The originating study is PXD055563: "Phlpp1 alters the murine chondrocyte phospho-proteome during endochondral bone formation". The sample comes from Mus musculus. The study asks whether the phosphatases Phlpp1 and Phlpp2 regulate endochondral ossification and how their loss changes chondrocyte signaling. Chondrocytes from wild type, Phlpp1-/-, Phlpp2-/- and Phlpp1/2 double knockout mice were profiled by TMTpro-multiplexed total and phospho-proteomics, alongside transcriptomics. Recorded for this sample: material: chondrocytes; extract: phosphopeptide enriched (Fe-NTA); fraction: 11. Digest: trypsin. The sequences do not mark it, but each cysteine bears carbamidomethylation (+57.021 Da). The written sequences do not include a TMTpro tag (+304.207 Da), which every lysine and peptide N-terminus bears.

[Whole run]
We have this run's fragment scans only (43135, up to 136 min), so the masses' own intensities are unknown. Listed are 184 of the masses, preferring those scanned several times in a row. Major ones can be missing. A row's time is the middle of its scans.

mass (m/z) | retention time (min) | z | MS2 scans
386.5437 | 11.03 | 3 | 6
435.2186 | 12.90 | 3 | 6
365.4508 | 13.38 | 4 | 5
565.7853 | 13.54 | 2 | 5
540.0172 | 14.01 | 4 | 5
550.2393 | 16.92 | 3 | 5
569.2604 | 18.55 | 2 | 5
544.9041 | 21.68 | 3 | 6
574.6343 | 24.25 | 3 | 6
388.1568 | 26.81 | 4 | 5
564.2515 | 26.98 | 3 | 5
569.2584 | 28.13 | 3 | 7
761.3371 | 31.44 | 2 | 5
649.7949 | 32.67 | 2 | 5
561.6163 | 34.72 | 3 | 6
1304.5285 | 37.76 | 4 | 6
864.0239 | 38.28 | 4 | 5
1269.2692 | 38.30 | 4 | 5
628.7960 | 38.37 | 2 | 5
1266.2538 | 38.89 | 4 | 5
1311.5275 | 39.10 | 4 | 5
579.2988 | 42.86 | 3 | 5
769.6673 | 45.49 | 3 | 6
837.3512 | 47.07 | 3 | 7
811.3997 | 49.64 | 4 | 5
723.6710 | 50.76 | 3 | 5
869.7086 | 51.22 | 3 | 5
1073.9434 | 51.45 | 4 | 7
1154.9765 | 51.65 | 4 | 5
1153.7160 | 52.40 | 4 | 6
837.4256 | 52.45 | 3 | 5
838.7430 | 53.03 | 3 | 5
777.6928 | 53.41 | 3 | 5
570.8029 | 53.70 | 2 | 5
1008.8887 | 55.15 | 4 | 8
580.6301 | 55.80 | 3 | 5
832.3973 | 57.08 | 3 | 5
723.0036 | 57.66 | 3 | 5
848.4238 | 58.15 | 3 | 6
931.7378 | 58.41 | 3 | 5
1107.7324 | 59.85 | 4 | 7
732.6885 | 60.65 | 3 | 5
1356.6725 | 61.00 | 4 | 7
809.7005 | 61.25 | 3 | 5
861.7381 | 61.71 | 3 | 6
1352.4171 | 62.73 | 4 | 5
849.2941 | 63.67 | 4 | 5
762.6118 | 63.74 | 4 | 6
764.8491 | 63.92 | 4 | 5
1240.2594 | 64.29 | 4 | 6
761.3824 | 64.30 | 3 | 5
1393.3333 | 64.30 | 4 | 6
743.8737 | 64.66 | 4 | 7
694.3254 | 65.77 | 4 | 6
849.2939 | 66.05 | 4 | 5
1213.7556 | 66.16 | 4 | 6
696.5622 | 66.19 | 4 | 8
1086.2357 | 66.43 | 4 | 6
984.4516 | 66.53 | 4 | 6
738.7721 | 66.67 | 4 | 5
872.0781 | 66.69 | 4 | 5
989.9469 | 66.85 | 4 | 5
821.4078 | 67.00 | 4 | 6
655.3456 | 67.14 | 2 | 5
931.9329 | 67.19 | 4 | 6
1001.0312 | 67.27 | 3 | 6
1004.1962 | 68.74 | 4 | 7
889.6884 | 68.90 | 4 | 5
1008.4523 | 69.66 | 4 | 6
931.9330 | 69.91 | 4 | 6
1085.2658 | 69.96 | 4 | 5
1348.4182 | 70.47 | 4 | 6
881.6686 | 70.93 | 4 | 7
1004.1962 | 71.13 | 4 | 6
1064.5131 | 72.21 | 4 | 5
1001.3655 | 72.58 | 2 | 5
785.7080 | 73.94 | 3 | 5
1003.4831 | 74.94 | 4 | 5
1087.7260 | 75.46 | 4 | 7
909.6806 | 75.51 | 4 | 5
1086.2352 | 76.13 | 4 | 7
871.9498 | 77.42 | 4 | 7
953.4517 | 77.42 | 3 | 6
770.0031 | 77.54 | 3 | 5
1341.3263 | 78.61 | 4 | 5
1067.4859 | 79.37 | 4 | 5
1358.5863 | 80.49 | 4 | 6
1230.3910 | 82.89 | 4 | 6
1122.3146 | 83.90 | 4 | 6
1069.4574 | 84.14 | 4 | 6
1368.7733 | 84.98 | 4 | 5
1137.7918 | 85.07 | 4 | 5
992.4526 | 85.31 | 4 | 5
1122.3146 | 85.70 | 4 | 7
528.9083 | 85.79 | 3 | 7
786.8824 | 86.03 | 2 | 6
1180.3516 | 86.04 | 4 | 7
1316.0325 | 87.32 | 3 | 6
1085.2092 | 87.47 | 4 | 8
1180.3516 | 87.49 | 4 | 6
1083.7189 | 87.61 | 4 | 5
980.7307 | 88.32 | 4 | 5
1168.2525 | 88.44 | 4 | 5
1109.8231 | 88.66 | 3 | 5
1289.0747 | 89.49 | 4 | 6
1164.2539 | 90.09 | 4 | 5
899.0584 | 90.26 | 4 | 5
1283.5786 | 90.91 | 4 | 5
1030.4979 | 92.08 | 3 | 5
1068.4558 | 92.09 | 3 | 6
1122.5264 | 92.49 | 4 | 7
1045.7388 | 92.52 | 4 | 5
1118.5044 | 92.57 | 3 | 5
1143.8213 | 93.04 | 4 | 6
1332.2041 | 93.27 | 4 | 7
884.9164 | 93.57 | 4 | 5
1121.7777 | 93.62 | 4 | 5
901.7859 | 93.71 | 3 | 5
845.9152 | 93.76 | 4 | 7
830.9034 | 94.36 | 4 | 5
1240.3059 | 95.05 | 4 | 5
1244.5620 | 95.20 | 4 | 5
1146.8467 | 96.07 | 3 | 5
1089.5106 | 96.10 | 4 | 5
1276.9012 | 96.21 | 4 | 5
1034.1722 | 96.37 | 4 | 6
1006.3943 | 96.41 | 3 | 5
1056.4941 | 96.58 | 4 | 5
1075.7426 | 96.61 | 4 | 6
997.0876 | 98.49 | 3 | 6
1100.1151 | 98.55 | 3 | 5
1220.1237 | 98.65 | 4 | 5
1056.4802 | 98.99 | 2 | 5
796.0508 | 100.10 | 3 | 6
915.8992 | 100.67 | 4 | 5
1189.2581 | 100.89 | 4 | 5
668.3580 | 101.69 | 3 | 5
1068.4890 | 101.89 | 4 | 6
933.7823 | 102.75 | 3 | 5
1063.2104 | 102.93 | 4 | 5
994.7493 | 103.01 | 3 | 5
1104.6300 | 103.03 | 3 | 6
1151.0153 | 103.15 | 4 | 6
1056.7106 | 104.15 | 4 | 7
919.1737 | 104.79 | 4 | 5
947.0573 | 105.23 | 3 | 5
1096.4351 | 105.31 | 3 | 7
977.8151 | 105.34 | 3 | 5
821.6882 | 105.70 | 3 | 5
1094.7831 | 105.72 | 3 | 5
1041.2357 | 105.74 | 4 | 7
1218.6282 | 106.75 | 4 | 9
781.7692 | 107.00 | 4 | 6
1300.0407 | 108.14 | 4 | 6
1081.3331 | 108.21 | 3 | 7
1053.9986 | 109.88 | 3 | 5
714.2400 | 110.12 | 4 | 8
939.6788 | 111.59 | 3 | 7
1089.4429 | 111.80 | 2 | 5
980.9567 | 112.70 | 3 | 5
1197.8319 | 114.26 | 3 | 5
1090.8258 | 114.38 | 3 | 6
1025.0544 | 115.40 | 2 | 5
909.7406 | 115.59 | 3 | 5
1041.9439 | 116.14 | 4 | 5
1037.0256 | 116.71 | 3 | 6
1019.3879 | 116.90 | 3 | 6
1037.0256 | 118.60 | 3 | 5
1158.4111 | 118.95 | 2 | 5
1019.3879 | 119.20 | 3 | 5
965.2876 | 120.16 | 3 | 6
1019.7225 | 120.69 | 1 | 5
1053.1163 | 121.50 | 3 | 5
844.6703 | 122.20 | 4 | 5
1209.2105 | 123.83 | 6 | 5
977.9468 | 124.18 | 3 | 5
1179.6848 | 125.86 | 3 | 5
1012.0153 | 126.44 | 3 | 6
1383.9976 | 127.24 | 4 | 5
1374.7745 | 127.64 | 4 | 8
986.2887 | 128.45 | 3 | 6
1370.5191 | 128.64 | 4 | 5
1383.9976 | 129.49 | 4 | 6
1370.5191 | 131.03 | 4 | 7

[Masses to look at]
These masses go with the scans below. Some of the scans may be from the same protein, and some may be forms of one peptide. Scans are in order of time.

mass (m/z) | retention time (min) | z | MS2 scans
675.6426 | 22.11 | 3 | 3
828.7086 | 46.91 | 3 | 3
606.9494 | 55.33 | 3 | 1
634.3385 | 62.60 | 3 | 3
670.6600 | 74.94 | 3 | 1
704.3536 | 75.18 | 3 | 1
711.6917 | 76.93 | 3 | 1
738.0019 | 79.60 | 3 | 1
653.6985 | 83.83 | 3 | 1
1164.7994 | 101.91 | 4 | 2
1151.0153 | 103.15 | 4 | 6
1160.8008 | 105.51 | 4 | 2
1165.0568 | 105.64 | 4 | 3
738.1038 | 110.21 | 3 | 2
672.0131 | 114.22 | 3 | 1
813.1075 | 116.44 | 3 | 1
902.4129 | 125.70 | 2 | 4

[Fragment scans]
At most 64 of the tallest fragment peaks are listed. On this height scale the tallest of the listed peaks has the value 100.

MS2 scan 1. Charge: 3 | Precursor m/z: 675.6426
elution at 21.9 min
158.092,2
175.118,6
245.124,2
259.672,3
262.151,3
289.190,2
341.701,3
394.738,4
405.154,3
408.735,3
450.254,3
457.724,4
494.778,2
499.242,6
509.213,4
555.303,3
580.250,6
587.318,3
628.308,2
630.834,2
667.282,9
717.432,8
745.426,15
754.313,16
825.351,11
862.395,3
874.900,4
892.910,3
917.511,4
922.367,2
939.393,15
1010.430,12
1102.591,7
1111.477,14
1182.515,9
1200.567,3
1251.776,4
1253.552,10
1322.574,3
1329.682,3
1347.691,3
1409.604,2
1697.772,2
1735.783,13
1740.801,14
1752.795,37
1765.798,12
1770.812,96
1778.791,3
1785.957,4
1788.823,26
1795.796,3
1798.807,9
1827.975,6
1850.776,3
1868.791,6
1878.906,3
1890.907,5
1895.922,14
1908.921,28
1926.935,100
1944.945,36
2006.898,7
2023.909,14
Peptide candidates: {"GRSS[Phospho]AATANASSASCSR": "70%", "GRS[Phospho]SAATANASSASCSR": "25%"}
From: Cytoskeleton-associated protein 4 (Ckap4, Q8BMK4)
Ions assigned for the first candidate: 175.118 y1 | 262.151 y2 | 509.213 y4 | 580.250 y5 | 667.282 y6 | 754.313 y7 | 825.351 y8 | 939.393 y9 | 1010.430 y10 | 1111.477 y11 | 1182.515 y12 | 1253.552 y13 | 259.672 b2++ | 457.724 b6++ | 1200.567 b9 | 158.092 y1-NH3 | 245.124 y2-NH3 | 405.154 y3-NH3 | 922.367 y9-NH3 | 1322.574 y14-H3PO4 | 1409.604 y15-H3PO4 | 745.426 b5-H3PO4 | 408.735 b6-H3PO4++ | 917.511 b7-H3PO4 | 499.242 b7-H2O++ | 494.778 b8-H3PO4++ | 1102.591 b9-H3PO4 | 587.318 b10-H3PO4++ | 630.834 b11-H3PO4++ | 1347.691 b12-H3PO4

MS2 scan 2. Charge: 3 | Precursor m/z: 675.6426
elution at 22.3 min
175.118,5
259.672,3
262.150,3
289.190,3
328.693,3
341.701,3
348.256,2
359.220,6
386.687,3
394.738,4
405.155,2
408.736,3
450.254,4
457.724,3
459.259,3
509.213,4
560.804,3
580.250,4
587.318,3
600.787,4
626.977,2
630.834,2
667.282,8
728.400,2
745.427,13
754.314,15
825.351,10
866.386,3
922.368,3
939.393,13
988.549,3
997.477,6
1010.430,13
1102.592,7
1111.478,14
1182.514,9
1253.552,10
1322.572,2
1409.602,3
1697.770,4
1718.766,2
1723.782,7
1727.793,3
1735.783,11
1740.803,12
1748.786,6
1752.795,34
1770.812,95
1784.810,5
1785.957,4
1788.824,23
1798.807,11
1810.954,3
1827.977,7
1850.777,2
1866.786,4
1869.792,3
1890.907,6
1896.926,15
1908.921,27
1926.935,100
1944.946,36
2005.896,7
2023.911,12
Peptide candidates: {"GRSS[Phospho]AATANASSASCSR": "70%", "GRS[Phospho]SAATANASSASCSR": "25%"}
From: Cytoskeleton-associated protein 4 (Ckap4, Q8BMK4)
Ions assigned for the first candidate: 175.118 y1 | 262.150 y2 | 509.213 y4 | 580.250 y5 | 667.282 y6 | 754.314 y7 | 825.351 y8 | 939.393 y9 | 1010.430 y10 | 1111.478 y11 | 1182.514 y12 | 1253.552 y13 | 259.672 b2++ | 386.687 b4++ | 457.724 b6++ | 600.787 b9++ | 405.155 y3-NH3 | 922.368 y9-NH3 | 1322.572 y14-H3PO4 | 1409.602 y15-H3PO4 | 745.427 b5-H3PO4 | 408.736 b6-H3PO4++ | 997.477 b7-H2O | 459.259 b7-H3PO4++ | 988.549 b8-H3PO4 | 1102.592 b9-H3PO4 | 587.318 b10-H3PO4++ | 630.834 b11-H3PO4++

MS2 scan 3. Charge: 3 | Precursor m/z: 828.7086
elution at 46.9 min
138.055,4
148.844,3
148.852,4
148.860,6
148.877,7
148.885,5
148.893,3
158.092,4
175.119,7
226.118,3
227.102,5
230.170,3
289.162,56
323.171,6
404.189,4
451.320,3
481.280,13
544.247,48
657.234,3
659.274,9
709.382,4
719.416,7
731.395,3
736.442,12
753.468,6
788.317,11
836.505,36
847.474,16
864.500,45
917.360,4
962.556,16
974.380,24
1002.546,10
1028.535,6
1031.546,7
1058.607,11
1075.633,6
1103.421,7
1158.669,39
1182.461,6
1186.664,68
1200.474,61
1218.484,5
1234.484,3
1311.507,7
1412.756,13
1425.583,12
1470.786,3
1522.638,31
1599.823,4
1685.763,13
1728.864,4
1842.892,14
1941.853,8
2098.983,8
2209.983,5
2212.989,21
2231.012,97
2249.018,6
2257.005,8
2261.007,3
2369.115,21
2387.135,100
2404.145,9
Peptide candidates: {"RFQQPPQPEGEEDAS[Phospho]DGGR": "99%"}
From: RNA cytosine C(5)-methyltransferase NSUN2 (Nsun2, Q1HFZ0)
Ions assigned: 175.119 y1 | 289.162 y3 | 404.189 y4 | 736.442 b3 | 864.500 b4 | 481.280 b5++ | 1058.607 b6 | 1186.664 b7 | 1412.756 b9 | 1842.892 b13 | 158.092 y1-NH3 | 544.247 y6-H3PO4 | 659.274 y7-H3PO4 | 788.317 y8-H3PO4 | 917.360 y9-H3PO4 | 974.380 y10-H3PO4 | 1103.421 y11-H3PO4 | 1200.474 y12-H3PO4 | 1425.583 y14-H3PO4 | 1522.638 y15-H3PO4 | 719.416 b3-NH3 | 847.474 b4-NH3 | 836.505 a4 | 1158.669 a7 | 226.118 internal QP | 227.102 internal PE | 323.171 internal QPP | 657.234 internal PEGEED

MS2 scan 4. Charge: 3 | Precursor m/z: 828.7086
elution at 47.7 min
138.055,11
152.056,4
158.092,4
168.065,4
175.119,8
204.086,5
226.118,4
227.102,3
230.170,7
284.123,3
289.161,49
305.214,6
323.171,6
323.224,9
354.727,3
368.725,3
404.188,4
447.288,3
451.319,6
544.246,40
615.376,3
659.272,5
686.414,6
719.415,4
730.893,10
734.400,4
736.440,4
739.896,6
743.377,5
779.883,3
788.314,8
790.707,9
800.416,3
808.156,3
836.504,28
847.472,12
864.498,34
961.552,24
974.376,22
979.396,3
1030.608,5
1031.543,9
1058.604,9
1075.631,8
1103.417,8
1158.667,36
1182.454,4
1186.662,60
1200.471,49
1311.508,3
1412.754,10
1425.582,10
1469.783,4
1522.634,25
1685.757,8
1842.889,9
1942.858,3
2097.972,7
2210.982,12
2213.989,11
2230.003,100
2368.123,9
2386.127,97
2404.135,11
Same precursor as scan 3. Shared peaks include that scan's b4, b6, b7, b9, b13, y1, y3 and y4.
Peptide candidates: {"RFQQPPQPEGEEDAS[Phospho]DGGR": "99%"}
From: RNA cytosine C(5)-methyltransferase NSUN2 (Nsun2, Q1HFZ0)
Ions assigned: 175.119 y1 | 289.161 y3 | 404.188 y4 | 736.440 b3 | 368.725 b3++ | 864.498 b4 | 961.552 b5 | 1058.604 b6 | 1186.662 b7 | 1412.754 b9 | 1469.783 b10 | 1842.889 b13 | 158.092 y1-NH3 | 544.246 y6-H3PO4 | 659.272 y7-H3PO4 | 788.314 y8-H3PO4 | 974.376 y10-H3PO4 | 1103.417 y11-H3PO4 | 1200.471 y12-H3PO4 | 1425.582 y14-H3PO4 | 1522.634 y15-H3PO4 | 719.415 b3-NH3 | 847.472 b4-NH3 | 2097.972 b16-H3PO4 | 836.504 a4 | 1030.608 a6 | 1158.667 a7 | 226.118 internal QP | 227.102 internal PE | 284.123 internal PEG | 323.171 internal QPP | 305.214 cleaved tag

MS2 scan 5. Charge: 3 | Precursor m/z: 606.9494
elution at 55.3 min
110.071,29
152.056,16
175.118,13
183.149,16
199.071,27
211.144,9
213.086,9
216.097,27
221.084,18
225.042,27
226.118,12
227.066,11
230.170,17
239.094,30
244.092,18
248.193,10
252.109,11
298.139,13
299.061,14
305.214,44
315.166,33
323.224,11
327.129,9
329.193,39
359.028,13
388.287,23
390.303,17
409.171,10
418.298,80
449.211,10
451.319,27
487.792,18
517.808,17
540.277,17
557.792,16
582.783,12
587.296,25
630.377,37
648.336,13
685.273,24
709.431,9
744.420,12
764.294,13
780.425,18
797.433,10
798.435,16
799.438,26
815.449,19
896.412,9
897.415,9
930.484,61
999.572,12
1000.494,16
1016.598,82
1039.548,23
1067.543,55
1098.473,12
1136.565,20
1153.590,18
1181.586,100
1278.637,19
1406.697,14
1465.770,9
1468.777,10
Peptide candidates: {"LPDNADHNPQVS[Phospho]Q": "99%"}
From: Protein ecdysoneless homolog (Ecd, Q9CS74)
Ions assigned: 418.298 b1 | 630.377 b3 | 744.420 b4 | 930.484 b6 | 1067.543 b7 | 1181.586 b8 | 1278.637 b9 | 1406.697 b10 | 216.097 y2-H3PO4 | 315.166 y3-H3PO4 | 540.277 y5-H3PO4 | 798.435 b5-NH3 | 582.783 b8-NH3++ | 390.303 a1 | 1039.548 a7 | 1153.590 a8 | 327.129 internal PDN | 110.071 immonium H | 305.214 cleaved tag

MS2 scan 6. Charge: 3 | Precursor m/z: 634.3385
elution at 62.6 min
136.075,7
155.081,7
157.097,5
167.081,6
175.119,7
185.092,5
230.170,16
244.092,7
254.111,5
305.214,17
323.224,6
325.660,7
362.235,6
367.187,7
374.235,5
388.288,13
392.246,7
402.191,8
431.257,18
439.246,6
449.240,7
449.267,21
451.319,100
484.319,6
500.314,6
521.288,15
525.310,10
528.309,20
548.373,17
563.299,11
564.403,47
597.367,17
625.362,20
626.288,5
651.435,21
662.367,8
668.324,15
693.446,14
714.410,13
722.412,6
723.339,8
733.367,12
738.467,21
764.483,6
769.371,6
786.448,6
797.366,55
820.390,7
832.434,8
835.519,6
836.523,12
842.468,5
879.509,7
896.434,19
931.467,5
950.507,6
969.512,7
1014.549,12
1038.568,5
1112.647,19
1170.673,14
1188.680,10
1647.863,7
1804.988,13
Peptide candidates: {"GSPPAAGGS[Phospho]PSSLK": "98%"}
From: Krueppel-like factor 3 (Klf3, Q60980)
Ions assigned: 451.319 y1 | 564.403 y2 | 651.435 y3 | 738.467 y4 | 835.519 y5 | 362.235 b1 | 449.267 b2 | 714.410 b5 | 842.468 b7 | 431.257 b2-H2O | 528.309 b3-H2O | 625.362 b4-H2O | 305.214 cleaved tag

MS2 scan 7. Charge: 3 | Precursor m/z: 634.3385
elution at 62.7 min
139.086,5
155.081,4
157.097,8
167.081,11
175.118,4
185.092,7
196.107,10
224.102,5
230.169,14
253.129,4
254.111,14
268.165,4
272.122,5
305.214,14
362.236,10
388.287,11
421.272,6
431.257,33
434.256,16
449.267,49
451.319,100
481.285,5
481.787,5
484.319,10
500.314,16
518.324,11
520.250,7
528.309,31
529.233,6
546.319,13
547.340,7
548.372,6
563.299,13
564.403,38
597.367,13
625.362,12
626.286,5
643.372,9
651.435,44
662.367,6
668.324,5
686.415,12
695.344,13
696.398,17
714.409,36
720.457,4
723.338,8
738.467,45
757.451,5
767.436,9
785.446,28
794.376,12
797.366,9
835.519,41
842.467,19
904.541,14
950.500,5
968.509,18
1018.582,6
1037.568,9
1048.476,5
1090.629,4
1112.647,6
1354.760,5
The same precursor as scan 6 and at about the same time. Recurring here: scan 6's b2, b5, b7, y1, y2, y3, y4 and y5.
Peptide candidates: {"GSPPAAGGS[Phospho]PSSLK": "99%"}
From: Krueppel-like factor 3 (Klf3, Q60980)
Ions assigned: 451.319 y1 | 564.403 y2 | 651.435 y3 | 738.467 y4 | 835.519 y5 | 362.236 b1 | 449.267 b2 | 546.319 b3 | 643.372 b4 | 714.409 b5 | 785.446 b6 | 842.467 b7 | 720.457 y4-H2O | 904.541 y6-H3PO4 | 481.285 y7-H3PO4++ | 1018.582 y8-H3PO4 | 1354.760 y12-H3PO4 | 431.257 b2-H2O | 528.309 b3-H2O | 625.362 b4-H2O | 696.398 b5-H2O | 767.436 b6-H2O | 968.509 b9-H3PO4 | 1048.476 b9-H2O | 421.272 a2 | 518.324 a3 | 686.415 a5 | 757.451 a6 | 157.097 internal SP-CO | 167.081 internal SP-H2O | 185.092 internal SP | 254.111 internal PSS-H2O | 272.122 internal PSS | 305.214 cleaved tag | 481.787 y7-H3PO4++ 13C

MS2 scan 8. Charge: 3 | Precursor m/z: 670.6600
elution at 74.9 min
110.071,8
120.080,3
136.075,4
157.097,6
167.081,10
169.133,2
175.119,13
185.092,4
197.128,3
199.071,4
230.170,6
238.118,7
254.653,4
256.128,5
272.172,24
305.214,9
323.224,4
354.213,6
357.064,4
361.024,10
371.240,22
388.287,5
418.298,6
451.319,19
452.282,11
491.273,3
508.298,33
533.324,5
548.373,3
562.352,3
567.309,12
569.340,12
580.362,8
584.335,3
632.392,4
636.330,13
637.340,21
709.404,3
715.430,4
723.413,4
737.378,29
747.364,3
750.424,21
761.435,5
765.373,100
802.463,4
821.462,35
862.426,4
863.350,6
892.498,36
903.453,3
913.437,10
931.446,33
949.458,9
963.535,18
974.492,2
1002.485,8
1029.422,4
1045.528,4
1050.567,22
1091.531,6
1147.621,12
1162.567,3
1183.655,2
Peptide candidates: {"FDS[Phospho]EPSAAALEHPVR": "99%"}
From: Protein SON (Son, Q9QX47)
Ions assigned: 175.119 y1 | 371.240 y3 | 508.298 y4 | 254.653 y4++ | 637.340 y5 | 750.424 y6 | 821.462 y7 | 892.498 y8 | 963.535 y9 | 1050.567 y10 | 1147.621 y11 | 452.282 b1 | 567.309 b2 | 863.350 b4 | 354.213 y3-NH3 | 491.273 y4-NH3 | 636.330 b3-H3PO4 | 765.373 b4-H3PO4 | 862.426 b5-H3PO4 | 949.458 b6-H3PO4 | 1029.422 b6-H2O | 1091.531 b8-H3PO4 | 1162.567 b9-H3PO4 | 157.097 internal PS-CO | 167.081 internal PS-H2O | 169.133 internal PV-CO | 185.092 internal PS | 197.128 internal PV | 238.118 internal PSA-H2O | 256.128 internal PSA | 110.071 immonium H | 120.080 immonium F | 305.214 cleaved tag

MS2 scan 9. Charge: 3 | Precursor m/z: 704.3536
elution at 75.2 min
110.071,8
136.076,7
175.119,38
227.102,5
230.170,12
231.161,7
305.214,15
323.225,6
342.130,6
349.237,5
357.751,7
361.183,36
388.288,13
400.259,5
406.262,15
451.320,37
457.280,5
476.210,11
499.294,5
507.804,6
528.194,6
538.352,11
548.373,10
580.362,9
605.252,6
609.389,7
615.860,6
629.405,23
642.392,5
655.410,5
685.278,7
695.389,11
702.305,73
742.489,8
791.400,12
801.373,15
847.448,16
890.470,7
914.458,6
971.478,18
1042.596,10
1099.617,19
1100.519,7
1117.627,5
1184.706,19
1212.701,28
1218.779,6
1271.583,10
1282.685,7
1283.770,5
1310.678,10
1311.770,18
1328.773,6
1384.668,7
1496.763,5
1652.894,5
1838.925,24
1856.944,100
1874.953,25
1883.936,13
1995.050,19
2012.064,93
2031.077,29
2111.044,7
Peptide candidates: {"RVS[Phospho]LGNEGLVPEDADR": "99%"}
From: Protein SLX4IP (Slx4ip, Q9D7Y9)
Ions assigned: 175.119 y1 | 361.183 y3 | 476.210 y4 | 605.252 y5 | 702.305 y6 | 801.373 y7 | 914.458 y8 | 971.478 y9 | 1100.519 y10 | 1271.583 y12 | 1384.668 y13 | 231.161 b1++ | 1310.678 b9 | 685.278 y6-NH3 | 629.405 b3-H3PO4 | 742.489 b4-H3PO4 | 400.259 b5-H3PO4++ | 457.280 b6-H3PO4++ | 1042.596 b7-H3PO4 | 1099.617 b8-H3PO4 | 1212.701 b9-H3PO4 | 1311.770 b10-H3PO4 | 1652.894 b13-H3PO4 | 1282.685 a9 | 2111.044 p | 227.102 internal PE | 342.130 internal PED | 528.194 internal PEDAD | 305.214 cleaved tag

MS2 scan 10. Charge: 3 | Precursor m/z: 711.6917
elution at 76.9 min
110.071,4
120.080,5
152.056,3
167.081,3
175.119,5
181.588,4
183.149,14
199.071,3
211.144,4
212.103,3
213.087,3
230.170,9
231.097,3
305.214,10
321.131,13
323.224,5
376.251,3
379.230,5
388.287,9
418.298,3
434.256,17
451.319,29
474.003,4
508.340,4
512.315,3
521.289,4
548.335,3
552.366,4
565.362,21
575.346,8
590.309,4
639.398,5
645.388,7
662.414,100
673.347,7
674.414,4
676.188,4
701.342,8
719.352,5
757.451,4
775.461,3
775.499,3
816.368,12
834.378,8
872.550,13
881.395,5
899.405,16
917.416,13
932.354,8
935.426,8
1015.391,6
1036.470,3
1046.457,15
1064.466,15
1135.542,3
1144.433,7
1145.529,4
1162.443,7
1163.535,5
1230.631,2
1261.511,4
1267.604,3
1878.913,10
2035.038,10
Peptide candidates: {"ESS[Phospho]EDTEVPLPNK": "95%"}
From: Protein SON (Son, Q9QX47)
Ions assigned: 451.319 y1 | 565.362 y2 | 662.414 y3 | 775.499 y4 | 872.550 y5 | 434.256 b1 | 521.289 b2 | 932.354 b5 | 1162.443 b7 | 1261.511 b8 | 548.335 y2-NH3 | 645.388 y3-NH3 | 590.309 b3-H3PO4 | 719.352 b4-H3PO4 | 834.378 b5-H3PO4 | 935.426 b6-H3PO4 | 1015.391 b6-H2O | 1064.466 b7-H3PO4 | 1144.433 b7-H2O | 1163.535 b8-H3PO4 | 183.149 internal PL-CO | 211.144 internal PL | 212.103 internal PN | 213.087 internal TE-H2O | 231.097 internal TE | 305.214 cleaved tag

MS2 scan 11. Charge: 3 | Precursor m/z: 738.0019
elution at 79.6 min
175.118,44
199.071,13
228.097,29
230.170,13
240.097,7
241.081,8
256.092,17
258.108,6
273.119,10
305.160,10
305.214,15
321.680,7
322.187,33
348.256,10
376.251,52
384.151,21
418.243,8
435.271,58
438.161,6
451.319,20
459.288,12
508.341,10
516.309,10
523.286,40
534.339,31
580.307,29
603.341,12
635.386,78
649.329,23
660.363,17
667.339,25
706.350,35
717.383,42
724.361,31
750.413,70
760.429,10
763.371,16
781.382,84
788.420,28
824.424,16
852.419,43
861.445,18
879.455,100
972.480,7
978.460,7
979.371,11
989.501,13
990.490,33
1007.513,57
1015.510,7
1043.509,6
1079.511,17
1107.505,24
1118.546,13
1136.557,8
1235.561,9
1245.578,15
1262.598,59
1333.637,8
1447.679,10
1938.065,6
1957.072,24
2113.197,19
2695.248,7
Peptide candidates: {"AM[Oxidation]GSGGAGS[Phospho]EQEDTVLFR": "99%"}
From: Survival motor neuron protein (Smn1, P97801)
Ions assigned: 175.118 y1 | 322.187 y2 | 435.271 y3 | 534.339 y4 | 635.386 y5 | 750.413 y6 | 879.455 y7 | 1007.513 y8 | 1136.557 y9 | 376.251 b1 | 523.286 b2 | 580.307 b3 | 667.339 b4 | 724.361 b5 | 781.382 b6 | 852.419 b7 | 305.160 y2-NH3 | 418.243 y3-NH3 | 861.445 y7-H2O | 989.501 y8-H2O | 990.490 y8-NH3 | 1118.546 y9-H2O | 1262.598 y11-H3PO4 | 1333.637 y12-H3PO4 | 1447.679 y14-H3PO4 | 459.288 b2-CH4SO | 516.309 b3-CH4SO | 603.341 b4-CH4SO | 649.329 b4-H2O | 660.363 b5-CH4SO | 706.350 b5-H2O | 717.383 b6-CH4SO | 763.371 b6-H2O | 788.420 b7-CH4SO | 978.460 b9-H3PO4 | 1107.505 b10-H3PO4 | 1235.561 b11-H3PO4 | 348.256 a1 | 824.424 a7 | 240.097 internal EQ-H2O | 258.108 internal EQ | 273.119 internal SGGA | 305.214 cleaved tag

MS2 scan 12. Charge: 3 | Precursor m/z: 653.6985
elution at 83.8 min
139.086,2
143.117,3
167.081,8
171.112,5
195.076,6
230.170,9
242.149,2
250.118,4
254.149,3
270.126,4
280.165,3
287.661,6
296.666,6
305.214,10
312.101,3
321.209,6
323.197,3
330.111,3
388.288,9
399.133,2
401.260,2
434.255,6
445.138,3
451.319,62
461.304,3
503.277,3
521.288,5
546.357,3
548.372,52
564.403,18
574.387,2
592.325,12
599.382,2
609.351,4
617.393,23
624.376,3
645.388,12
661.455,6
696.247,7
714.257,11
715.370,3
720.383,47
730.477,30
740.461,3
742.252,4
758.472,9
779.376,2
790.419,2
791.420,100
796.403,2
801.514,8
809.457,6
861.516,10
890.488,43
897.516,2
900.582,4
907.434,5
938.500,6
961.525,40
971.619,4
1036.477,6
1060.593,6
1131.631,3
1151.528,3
Peptide candidates: {"ESAQAVAVALS[Phospho]PK": "99%"}
From: Protein SON (Son, Q9QX47)
Ions assigned: 451.319 y1 | 548.372 y2 | 715.370 y3 | 434.255 b1 | 521.288 b2 | 592.325 b3 | 720.383 b4 | 791.420 b5 | 890.488 b6 | 961.525 b7 | 1060.593 b8 | 1131.631 b9 | 617.393 y3-H3PO4 | 730.477 y4-H3PO4 | 801.514 y5-H3PO4 | 401.260 y5-H3PO4++ | 900.582 y6-H3PO4 | 971.619 y7-H3PO4 | 503.277 b2-H2O | 143.117 internal AV-CO | 171.112 internal AV | 242.149 internal AVA | 305.214 cleaved tag

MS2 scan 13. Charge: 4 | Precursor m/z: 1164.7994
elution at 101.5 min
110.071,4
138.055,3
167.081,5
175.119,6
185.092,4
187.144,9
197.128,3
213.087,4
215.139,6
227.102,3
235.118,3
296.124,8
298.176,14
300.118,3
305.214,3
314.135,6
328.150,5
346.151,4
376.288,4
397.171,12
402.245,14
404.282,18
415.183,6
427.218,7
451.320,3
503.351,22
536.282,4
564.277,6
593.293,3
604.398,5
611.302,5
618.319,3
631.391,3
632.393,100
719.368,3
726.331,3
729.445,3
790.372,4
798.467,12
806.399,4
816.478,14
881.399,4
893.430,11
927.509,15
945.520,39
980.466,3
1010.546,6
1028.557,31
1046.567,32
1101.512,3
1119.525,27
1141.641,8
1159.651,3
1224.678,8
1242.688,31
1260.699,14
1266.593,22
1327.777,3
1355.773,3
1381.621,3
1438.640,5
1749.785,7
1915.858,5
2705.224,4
Peptide candidates: {"VVEPSETLTIVSETPTEVHPEPS[Phospho]PSTM[Oxidation]DFPESSTTDVQR": "40%", "VVEPSETLTIVSET[Phospho]PTEVHPEPSPSTM[Oxidation]DFPESSTTDVQR": "15%", "VVEPSETLTIVSETPTEVHPEPSPS[Phospho]TM[Oxidation]DFPESSTTDVQR": "10%", "VVEPSETLTIVS[Phospho]ETPTEVHPEPSPSTM[Oxidation]DFPESSTTDVQR": "10%", "none of these": "25%"}
From: Protein SON (Son, Q9QX47), if the peptide is right
Ions assigned for the first candidate: 175.119 y1 | 402.245 y3 | 618.319 y5 | 719.368 y6 | 806.399 y7 | 893.430 y8 | 1119.525 y10 | 1266.593 y11 | 1381.621 y12 | 404.282 b1 | 503.351 b2 | 632.393 b3 | 729.445 b4 | 816.478 b5 | 945.520 b6 | 1046.567 b7 | 1159.651 b8 | 1260.699 b9 | 1101.512 y10-H2O | 1749.785 y16-CH4SO | 798.467 b5-H2O | 927.509 b6-H2O | 1028.557 b7-H2O | 1141.641 b8-H2O | 1242.688 b9-H2O | 1355.773 b10-H2O | 376.288 a1 | 604.398 a3 | 167.081 internal PS-H2O | 185.092 internal PS | 187.144 internal TL-CO | 197.128 internal TL-H2O | 215.139 internal TL | 227.102 internal EP | 235.118 internal HP | 296.124 internal EPS-H2O | 314.135 internal EPS | 328.150 internal ETP | 415.183 internal PSET | 427.218 internal PTEV | 564.277 internal PTEVH | 110.071 immonium H | 305.214 cleaved tag

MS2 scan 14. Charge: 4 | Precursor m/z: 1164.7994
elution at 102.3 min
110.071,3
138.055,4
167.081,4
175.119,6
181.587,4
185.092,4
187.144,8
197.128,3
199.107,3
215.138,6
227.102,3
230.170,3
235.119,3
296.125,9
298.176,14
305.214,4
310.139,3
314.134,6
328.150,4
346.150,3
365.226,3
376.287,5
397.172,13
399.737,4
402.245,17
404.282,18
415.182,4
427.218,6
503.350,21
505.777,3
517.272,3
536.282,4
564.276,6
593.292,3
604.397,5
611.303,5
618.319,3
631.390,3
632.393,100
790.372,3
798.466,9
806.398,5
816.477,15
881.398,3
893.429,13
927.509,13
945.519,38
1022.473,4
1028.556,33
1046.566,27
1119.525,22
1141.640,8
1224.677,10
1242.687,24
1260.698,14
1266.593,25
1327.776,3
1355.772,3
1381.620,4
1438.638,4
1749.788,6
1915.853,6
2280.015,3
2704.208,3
Peptide candidates: {"VVEPSETLTIVSETPTEVHPEPS[Phospho]PSTM[Oxidation]DFPESSTTDVQR": "40%", "VVEPSETLTIVSET[Phospho]PTEVHPEPSPSTM[Oxidation]DFPESSTTDVQR": "15%", "VVEPSETLTIVSETPTEVHPEPSPS[Phospho]TM[Oxidation]DFPESSTTDVQR": "10%", "VVEPSETLTIVS[Phospho]ETPTEVHPEPSPSTM[Oxidation]DFPESSTTDVQR": "10%", "none of these": "25%"}
From: Protein SON (Son, Q9QX47), if the peptide is right
Ions assigned for the first candidate: 175.119 y1 | 402.245 y3 | 517.272 y4 | 618.319 y5 | 806.398 y7 | 893.429 y8 | 1022.473 y9 | 1119.525 y10 | 1266.593 y11 | 1381.620 y12 | 404.282 b1 | 503.350 b2 | 632.393 b3 | 816.477 b5 | 945.519 b6 | 1046.566 b7 | 1260.698 b9 | 1749.788 y16-CH4SO | 798.466 b5-H2O | 927.509 b6-H2O | 1028.556 b7-H2O | 1141.640 b8-H2O | 1242.687 b9-H2O | 1355.772 b10-H2O | 376.287 a1 | 604.397 a3 | 167.081 internal PS-H2O | 185.092 internal PS | 187.144 internal TL-CO | 197.128 internal TL-H2O | 199.107 internal TP | 215.138 internal TL | 227.102 internal EP | 235.119 internal HP | 296.125 internal EPS-H2O | 310.139 internal ETP-H2O | 314.134 internal EPS | 328.150 internal ETP | 415.182 internal PSET | 427.218 internal PTEV | 564.276 internal PTEVH | 110.071 immonium H | 305.214 cleaved tag

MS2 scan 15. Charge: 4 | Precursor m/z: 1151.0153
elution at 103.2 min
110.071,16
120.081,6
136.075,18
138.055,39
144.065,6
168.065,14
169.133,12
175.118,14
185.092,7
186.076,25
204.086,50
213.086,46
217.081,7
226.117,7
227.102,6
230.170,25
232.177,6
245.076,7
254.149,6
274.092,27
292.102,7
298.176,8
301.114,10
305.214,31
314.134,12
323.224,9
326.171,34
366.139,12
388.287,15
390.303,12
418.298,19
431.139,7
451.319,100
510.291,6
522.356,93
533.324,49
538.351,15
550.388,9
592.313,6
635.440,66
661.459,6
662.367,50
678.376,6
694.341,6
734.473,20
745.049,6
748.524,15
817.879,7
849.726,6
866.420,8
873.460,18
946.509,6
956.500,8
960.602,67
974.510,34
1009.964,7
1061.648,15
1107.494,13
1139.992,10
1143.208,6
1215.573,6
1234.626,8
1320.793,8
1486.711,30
Peptide candidates: {"IDEPNTPYHN[Deamidated]MIGDDEDAYSDS[Phospho]EGNEVM[Oxidation]TPDILAK": "85%", "none of these": "15%"}
From: Protein phosphatase inhibitor 2 (Ppp1r2, Q9DCL8)
Ions assigned: 451.319 y1 | 522.356 y2 | 635.440 y3 | 748.524 y4 | 960.602 y6 | 1061.648 y7 | 1009.964 y15++ | 418.298 b1 | 533.324 b2 | 662.367 b3 | 873.460 b5 | 974.510 b6 | 1234.626 b8 | 1486.711 b10 | 956.500 b6-H2O | 390.303 a1 | 946.509 a6 | 185.092 internal PD-CO | 213.086 internal PD | 217.081 internal DE-CO | 227.102 internal EP | 245.076 internal DE | 301.114 internal EGN | 314.134 internal TPD | 326.171 internal PDI | 431.139 internal DEDA | 510.291 internal PDILA | 110.071 immonium H | 136.075 immonium Y | 305.214 cleaved tag

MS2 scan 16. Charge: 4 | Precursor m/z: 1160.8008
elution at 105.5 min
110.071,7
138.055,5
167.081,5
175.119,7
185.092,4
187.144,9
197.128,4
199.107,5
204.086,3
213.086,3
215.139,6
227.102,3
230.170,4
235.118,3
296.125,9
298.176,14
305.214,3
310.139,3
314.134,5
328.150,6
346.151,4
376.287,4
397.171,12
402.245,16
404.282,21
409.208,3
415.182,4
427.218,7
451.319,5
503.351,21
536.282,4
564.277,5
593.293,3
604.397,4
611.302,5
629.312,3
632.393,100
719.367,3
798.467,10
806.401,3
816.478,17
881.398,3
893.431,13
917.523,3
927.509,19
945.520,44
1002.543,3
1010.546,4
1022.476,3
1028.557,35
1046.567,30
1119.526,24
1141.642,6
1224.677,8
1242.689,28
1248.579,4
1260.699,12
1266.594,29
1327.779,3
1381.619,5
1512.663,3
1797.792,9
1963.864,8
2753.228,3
Peptide candidates: {"VVEPSETLTIVSETPTEVHPEPS[Phospho]PSTMDFPESSTTDVQR": "85%", "VVEPSETLTIVSET[Phospho]PTEVHPEPSPSTMDFPESSTTDVQR": "5%"}
From: Protein SON (Son, Q9QX47)
Ions assigned for the first candidate: 175.119 y1 | 402.245 y3 | 719.367 y6 | 806.401 y7 | 893.431 y8 | 1022.476 y9 | 1119.526 y10 | 1266.594 y11 | 1381.619 y12 | 1512.663 y13 | 1797.792 y16 | 404.282 b1 | 503.351 b2 | 632.393 b3 | 816.478 b5 | 945.520 b6 | 1046.567 b7 | 1260.699 b9 | 1248.579 y11-H2O | 1963.864 y18-H3PO4 | 2753.228 y25-H3PO4 | 798.467 b5-H2O | 927.509 b6-H2O | 1028.557 b7-H2O | 1141.642 b8-H2O | 1242.689 b9-H2O | 376.287 a1 | 604.397 a3 | 917.523 a6 | 167.081 internal PS-H2O | 185.092 internal PS | 187.144 internal TL-CO | 197.128 internal TL-H2O | 199.107 internal TP | 215.139 internal TL | 227.102 internal EP | 235.118 internal HP | 296.125 internal EPS-H2O | 310.139 internal ETP-H2O | 314.134 internal EPS | 328.150 internal ETP | 415.182 internal PSET | 427.218 internal PTEV | 564.277 internal PTEVH | 629.312 internal PSETLT | 110.071 immonium H | 305.214 cleaved tag

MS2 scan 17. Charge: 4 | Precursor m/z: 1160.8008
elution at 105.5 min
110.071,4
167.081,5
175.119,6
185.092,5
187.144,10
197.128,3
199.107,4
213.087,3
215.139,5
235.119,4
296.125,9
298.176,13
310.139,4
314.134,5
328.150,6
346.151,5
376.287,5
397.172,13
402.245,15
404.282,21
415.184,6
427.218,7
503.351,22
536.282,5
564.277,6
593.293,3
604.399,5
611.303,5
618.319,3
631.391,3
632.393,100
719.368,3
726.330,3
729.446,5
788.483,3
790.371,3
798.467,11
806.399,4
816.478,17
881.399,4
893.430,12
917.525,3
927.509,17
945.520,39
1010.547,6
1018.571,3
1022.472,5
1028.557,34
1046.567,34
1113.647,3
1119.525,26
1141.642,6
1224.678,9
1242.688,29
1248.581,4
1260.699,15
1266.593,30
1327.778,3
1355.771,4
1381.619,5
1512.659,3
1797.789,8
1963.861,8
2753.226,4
Same precursor as scan 16 and at about the same time. The peaks in common include that scan's y7, y8, y9, y10, y11, y12, y13 and y16.
Peptide candidates: {"VVEPSETLTIVSETPTEVHPEPS[Phospho]PSTMDFPESSTTDVQR": "85%", "VVEPSETLTIVSET[Phospho]PTEVHPEPSPSTMDFPESSTTDVQR": "5%"}
From: Protein SON (Son, Q9QX47)
Ions assigned for the first candidate: 175.119 y1 | 402.245 y3 | 618.319 y5 | 719.368 y6 | 806.399 y7 | 893.430 y8 | 1022.472 y9 | 1119.525 y10 | 1266.593 y11 | 1381.619 y12 | 1512.659 y13 | 1797.789 y16 | 404.282 b1 | 503.351 b2 | 632.393 b3 | 729.446 b4 | 816.478 b5 | 945.520 b6 | 1046.567 b7 | 1260.699 b9 | 1248.581 y11-H2O | 1963.861 y18-H3PO4 | 2753.226 y25-H3PO4 | 798.467 b5-H2O | 927.509 b6-H2O | 1028.557 b7-H2O | 1141.642 b8-H2O | 1242.688 b9-H2O | 1355.771 b10-H2O | 376.287 a1 | 604.399 a3 | 788.483 a5 | 917.525 a6 | 1018.571 a7 | 167.081 internal PS-H2O | 185.092 internal PS | 187.144 internal TL-CO | 197.128 internal TL-H2O | 199.107 internal TP | 215.139 internal TL | 235.119 internal HP | 296.125 internal EPS-H2O | 310.139 internal ETP-H2O | 314.134 internal EPS | 328.150 internal ETP | 415.184 internal PSET | 427.218 internal PTEV | 564.277 internal PTEVH | 110.071 immonium H

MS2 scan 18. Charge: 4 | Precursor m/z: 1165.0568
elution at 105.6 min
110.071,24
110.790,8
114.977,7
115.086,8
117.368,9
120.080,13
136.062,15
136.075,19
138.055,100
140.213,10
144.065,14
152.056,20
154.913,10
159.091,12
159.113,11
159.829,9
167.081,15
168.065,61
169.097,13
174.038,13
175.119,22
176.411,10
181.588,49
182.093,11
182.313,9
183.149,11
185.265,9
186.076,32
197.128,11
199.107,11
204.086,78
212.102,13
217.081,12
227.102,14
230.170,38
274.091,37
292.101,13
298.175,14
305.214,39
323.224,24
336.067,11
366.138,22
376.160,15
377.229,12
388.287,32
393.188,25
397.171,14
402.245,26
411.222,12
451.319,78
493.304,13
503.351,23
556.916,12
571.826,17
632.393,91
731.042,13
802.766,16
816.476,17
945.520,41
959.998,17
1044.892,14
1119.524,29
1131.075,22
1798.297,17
Peptide candidates: {"VVEPSETLTIVSETPTEVHPEPS[Phospho]PSTM[Oxidation]DFPESSTTDVQR as its M+1 isotope": "15%", "VVEPSET[Phospho]LTIVSETPTEVHPEPSPSTM[Oxidation]DFPESSTTDVQR as its M+1 isotope": "10%", "VVEPSETLTIVSET[Phospho]PTEVHPEPSPSTM[Oxidation]DFPESSTTDVQR as its M+1 isotope": "5%", "VVEPSETLTIVSETPTEVHPEPSPS[Phospho]TM[Oxidation]DFPESSTTDVQR as its M+1 isotope": "5%", "none of these": "65%"}
From: Protein SON (Son, Q9QX47), if the peptide is right
Ions assigned for the first candidate: 175.119 y1 | 402.245 y3 | 1119.524 y10 | 503.351 b2 | 632.393 b3 | 816.476 b5 | 945.520 b6 | 110.071 immonium H | 120.080 immonium F | 305.214 cleaved tag

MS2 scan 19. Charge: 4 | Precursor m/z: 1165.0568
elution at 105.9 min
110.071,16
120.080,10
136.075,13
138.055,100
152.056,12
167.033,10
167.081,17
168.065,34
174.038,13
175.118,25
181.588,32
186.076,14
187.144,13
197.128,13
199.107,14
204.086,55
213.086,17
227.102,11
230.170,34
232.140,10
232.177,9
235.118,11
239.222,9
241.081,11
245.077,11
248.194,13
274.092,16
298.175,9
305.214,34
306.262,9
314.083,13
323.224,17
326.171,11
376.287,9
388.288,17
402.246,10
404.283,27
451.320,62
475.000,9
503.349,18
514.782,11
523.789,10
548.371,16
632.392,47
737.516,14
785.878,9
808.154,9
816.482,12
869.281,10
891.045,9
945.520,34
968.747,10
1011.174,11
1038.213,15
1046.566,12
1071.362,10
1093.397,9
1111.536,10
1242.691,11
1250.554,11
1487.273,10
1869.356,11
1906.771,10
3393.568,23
Peptide candidates: {"VVEPSETLTIVSETPTEVHPEPSPSTM[Oxidation]DFPES[Phospho]STTDVQR as its M+1 isotope": "10%", "VVEPSETLTIVSETPTEVHPEPSPSTM[Oxidation]DFPESS[Phospho]TTDVQR as its M+1 isotope": "10%", "VVEPSETLTIVSETPTEVHPEPS[Phospho]PSTM[Oxidation]DFPESSTTDVQR as its M+1 isotope": "10%", "VVEPSETLTIVSETPTEVHPEPSPSTM[Oxidation]DFPESST[Phospho]TDVQR as its M+1 isotope": "5%", "none of these": "65%"}
From: Protein SON (Son, Q9QX47), if the peptide is right
Ions assigned for the first candidate: 175.118 y1 | 402.246 y3 | 404.283 b1 | 503.349 b2 | 632.392 b3 | 816.482 b5 | 945.520 b6 | 1046.566 b7 | 1242.691 b9-H2O | 376.287 a1 | 326.171 internal VEP | 110.071 immonium H | 120.080 immonium F | 305.214 cleaved tag

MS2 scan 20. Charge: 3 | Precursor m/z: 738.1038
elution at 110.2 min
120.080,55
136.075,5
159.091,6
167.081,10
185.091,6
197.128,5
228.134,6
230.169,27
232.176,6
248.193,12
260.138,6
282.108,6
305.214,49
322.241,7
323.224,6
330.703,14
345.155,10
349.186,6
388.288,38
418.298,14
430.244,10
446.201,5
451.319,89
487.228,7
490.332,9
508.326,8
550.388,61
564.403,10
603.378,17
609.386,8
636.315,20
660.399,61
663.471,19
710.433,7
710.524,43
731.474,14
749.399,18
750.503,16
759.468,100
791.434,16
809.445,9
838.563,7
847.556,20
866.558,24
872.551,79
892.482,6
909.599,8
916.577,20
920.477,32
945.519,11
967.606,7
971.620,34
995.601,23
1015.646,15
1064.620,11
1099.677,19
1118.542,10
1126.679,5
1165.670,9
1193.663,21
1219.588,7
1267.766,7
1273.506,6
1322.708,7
Peptide candidates: {"LGQGVLVQVS[Phospho]PSLVK": "99%"}
From: Exosome complex component RRP4 (Exosc2, Q8VBV3)
Ions assigned: 451.319 y1 | 550.388 y2 | 663.471 y3 | 750.503 y4 | 847.556 y5 | 418.298 b1 | 603.378 b3 | 660.399 b4 | 759.468 b5 | 872.551 b6 | 971.620 b7 | 1099.677 b8 | 916.577 y6-H3PO4 | 1015.646 y7-H3PO4 | 508.326 y7-H3PO4++ | 1267.766 b10-H3PO4 | 731.474 a5 | 167.081 internal PS-H2O | 185.091 internal PS | 228.134 internal VQ | 305.214 cleaved tag

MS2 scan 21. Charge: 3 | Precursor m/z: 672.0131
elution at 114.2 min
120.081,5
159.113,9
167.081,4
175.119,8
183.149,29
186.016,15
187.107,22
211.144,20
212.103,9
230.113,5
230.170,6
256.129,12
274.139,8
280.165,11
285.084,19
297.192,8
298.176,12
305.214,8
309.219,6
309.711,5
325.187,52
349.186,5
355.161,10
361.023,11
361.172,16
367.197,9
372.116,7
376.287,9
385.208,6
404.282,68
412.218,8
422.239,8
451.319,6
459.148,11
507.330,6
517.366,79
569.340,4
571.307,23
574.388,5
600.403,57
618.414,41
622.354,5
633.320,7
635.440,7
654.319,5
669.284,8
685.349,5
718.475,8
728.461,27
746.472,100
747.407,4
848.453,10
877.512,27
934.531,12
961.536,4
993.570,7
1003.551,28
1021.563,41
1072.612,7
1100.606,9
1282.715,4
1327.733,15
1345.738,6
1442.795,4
Peptide candidates: {"VLTQMGSPLNPISSVS[Phospho]": "98%"}
From: Mothers against decapentaplegic homolog 5 (Smad5, P97454)
Ions assigned: 186.016 y1 | 285.084 y2 | 372.116 y3 | 459.148 y4 | 669.284 y6 | 404.282 b1 | 517.366 b2 | 618.414 b3 | 746.472 b4 | 877.512 b5 | 934.531 b6 | 1021.563 b7 | 1345.738 b10 | 1442.795 b11 | 187.107 y2-H3PO4 | 274.139 y3-H3PO4 | 361.172 y4-H3PO4 | 571.307 y6-H3PO4 | 685.349 y7-H3PO4 | 600.403 b3-H2O | 728.461 b4-H2O | 1003.551 b7-H2O | 1100.606 b8-H2O | 1327.733 b10-H2O | 376.287 a1 | 718.475 a4 | 993.570 a7 | 183.149 internal PL-CO | 211.144 internal PL | 212.103 internal NP | 230.113 internal TQ | 280.165 internal SPL-H2O | 298.176 internal SPL | 325.187 internal PLN | 385.208 internal PISS | 412.218 internal SPLN | 422.239 internal PLNP | 622.354 internal PLNPIS | 305.214 cleaved tag

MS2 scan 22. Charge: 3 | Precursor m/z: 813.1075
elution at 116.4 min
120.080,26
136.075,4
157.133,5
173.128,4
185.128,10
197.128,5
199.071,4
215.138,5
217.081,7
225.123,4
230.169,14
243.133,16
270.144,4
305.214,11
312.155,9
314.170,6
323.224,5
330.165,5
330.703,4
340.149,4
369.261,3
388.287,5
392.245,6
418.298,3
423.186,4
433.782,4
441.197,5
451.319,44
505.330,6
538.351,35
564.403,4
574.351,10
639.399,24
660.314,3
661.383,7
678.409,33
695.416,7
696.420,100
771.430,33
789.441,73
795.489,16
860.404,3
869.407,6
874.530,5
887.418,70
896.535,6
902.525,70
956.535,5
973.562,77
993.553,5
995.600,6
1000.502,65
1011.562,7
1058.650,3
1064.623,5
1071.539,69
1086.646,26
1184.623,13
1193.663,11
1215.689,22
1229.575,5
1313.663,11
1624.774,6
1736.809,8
Peptide candidates: {"SLS[Phospho]SQLALELDTVGTSK": "85%", "SLSS[Phospho]QLALELDTVGTSK": "10%"}
From: Protein SON (Son, Q9QX47)
Ions assigned for the first candidate: 451.319 y1 | 538.351 y2 | 639.399 y3 | 696.420 y4 | 795.489 y5 | 896.535 y6 | 1011.562 y7 | 392.245 b1 | 505.330 b2 | 887.418 b5 | 1000.502 b6 | 1071.539 b7 | 1184.623 b8 | 1313.663 b9 | 678.409 y4-H2O | 993.553 y7-H2O | 574.351 b3-H3PO4 | 661.383 b4-H3PO4 | 789.441 b5-H3PO4 | 869.407 b5-H2O | 902.525 b6-H3PO4 | 973.562 b7-H3PO4 | 1086.646 b8-H3PO4 | 1215.689 b9-H3PO4 | 157.133 internal LA-CO | 185.128 internal LA | 199.071 internal DT-H2O | 215.138 internal LE-CO | 217.081 internal DT | 225.123 internal LE-H2O | 243.133 internal LE | 312.155 internal LDT-H2O | 314.170 internal ALE | 330.165 internal LDT | 305.214 cleaved tag

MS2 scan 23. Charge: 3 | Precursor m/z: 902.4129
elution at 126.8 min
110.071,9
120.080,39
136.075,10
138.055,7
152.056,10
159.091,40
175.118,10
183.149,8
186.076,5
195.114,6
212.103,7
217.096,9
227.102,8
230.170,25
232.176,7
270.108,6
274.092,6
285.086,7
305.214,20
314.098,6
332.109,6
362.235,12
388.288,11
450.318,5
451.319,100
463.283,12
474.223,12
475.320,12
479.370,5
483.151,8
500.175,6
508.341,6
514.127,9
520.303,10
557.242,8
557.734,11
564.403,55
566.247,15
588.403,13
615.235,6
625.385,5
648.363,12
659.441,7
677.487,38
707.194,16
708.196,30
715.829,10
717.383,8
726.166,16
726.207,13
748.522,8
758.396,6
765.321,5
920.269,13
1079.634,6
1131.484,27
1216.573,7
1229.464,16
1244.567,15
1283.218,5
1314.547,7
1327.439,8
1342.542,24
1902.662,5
Peptide candidates: {"GTGQS[Phospho]DDS[Phospho]DIWDDTALIK": "99%"}
From: Survival motor neuron protein (Smn1, P97801)
Ions assigned: 451.319 y1 | 564.403 y2 | 677.487 y3 | 748.522 y4 | 1079.634 y7 | 362.235 b1 | 463.283 b2 | 520.303 b3 | 648.363 b4 | 1327.439 b9 | 717.383 b5-H3PO4 | 1229.464 b9-H3PO4 | 1342.542 b10-H3PO4 | 314.098 internal DDT-H2O | 332.109 internal DDT | 159.091 immonium W | 305.214 cleaved tag

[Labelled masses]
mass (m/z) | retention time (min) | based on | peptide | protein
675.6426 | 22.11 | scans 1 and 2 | GRSS[Phospho]AATANASSASCSR (site uncertain) | Ckap4
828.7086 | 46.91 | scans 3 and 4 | RFQQPPQPEGEEDAS[Phospho]DGGR | Nsun2
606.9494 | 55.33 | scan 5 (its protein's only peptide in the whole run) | LPDNADHNPQVS[Phospho]Q | Ecd (rests on one peptide)
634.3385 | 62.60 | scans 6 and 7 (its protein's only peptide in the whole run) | GSPPAAGGS[Phospho]PSSLK | Klf3 (rests on one peptide)
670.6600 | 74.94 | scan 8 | FDS[Phospho]EPSAAALEHPVR | Son
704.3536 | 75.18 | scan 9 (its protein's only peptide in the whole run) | RVS[Phospho]LGNEGLVPEDADR | Slx4ip (rests on one peptide)
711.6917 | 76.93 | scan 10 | ESS[Phospho]EDTEVPLPNK | Son
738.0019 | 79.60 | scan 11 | AM[Oxidation]GSGGAGS[Phospho]EQEDTVLFR | Smn1
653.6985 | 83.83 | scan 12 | ESAQAVAVALS[Phospho]PK | Son
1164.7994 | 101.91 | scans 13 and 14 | VVEPSETLTIVSETPTEVHPEPS[Phospho]PSTM[Oxidation]DFPESSTTDVQR (only a guess) | Son, if the peptide is right
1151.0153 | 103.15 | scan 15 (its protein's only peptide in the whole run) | IDEPNTPYHN[Deamidated]MIGDDEDAYSDS[Phospho]EGNEVM[Oxidation]TPDILAK | Ppp1r2 (rests on one peptide)
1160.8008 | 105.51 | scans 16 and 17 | VVEPSETLTIVSETPTEVHPEPS[Phospho]PSTMDFPESSTTDVQR (site uncertain) | Son
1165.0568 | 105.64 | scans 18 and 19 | VVEPSETLTIVSETPTEVHPEPS[Phospho]PSTM[Oxidation]DFPESSTTDVQR as its M+1 isotope (only a guess) | Son, if the peptide is right
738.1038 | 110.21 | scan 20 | LGQGVLVQVS[Phospho]PSLVK | Exosc2
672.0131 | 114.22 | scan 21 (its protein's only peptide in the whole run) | VLTQMGSPLNPISSVS[Phospho] | Smad5 (rests on one peptide)
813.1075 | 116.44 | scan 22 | SLS[Phospho]SQLALELDTVGTSK (site uncertain) | Son
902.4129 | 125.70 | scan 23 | GTGQS[Phospho]DDS[Phospho]DIWDDTALIK | Smn1

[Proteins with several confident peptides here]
- Scans 8, 10, 12, 16, 17 and 22: 5 peptides of Protein SON (Son, Q9QX47). These scans cover residues 156-170, 295-333, 1621-1637 and 1713-1738 of its 2444 residues. Scans 13, 14, 18 and 19 may belong here too.
- Scans 11 and 23: 2 peptides of Survival motor neuron protein (Smn1, P97801). These scans cover residues 2-19 and 21-38 of its 288 residues.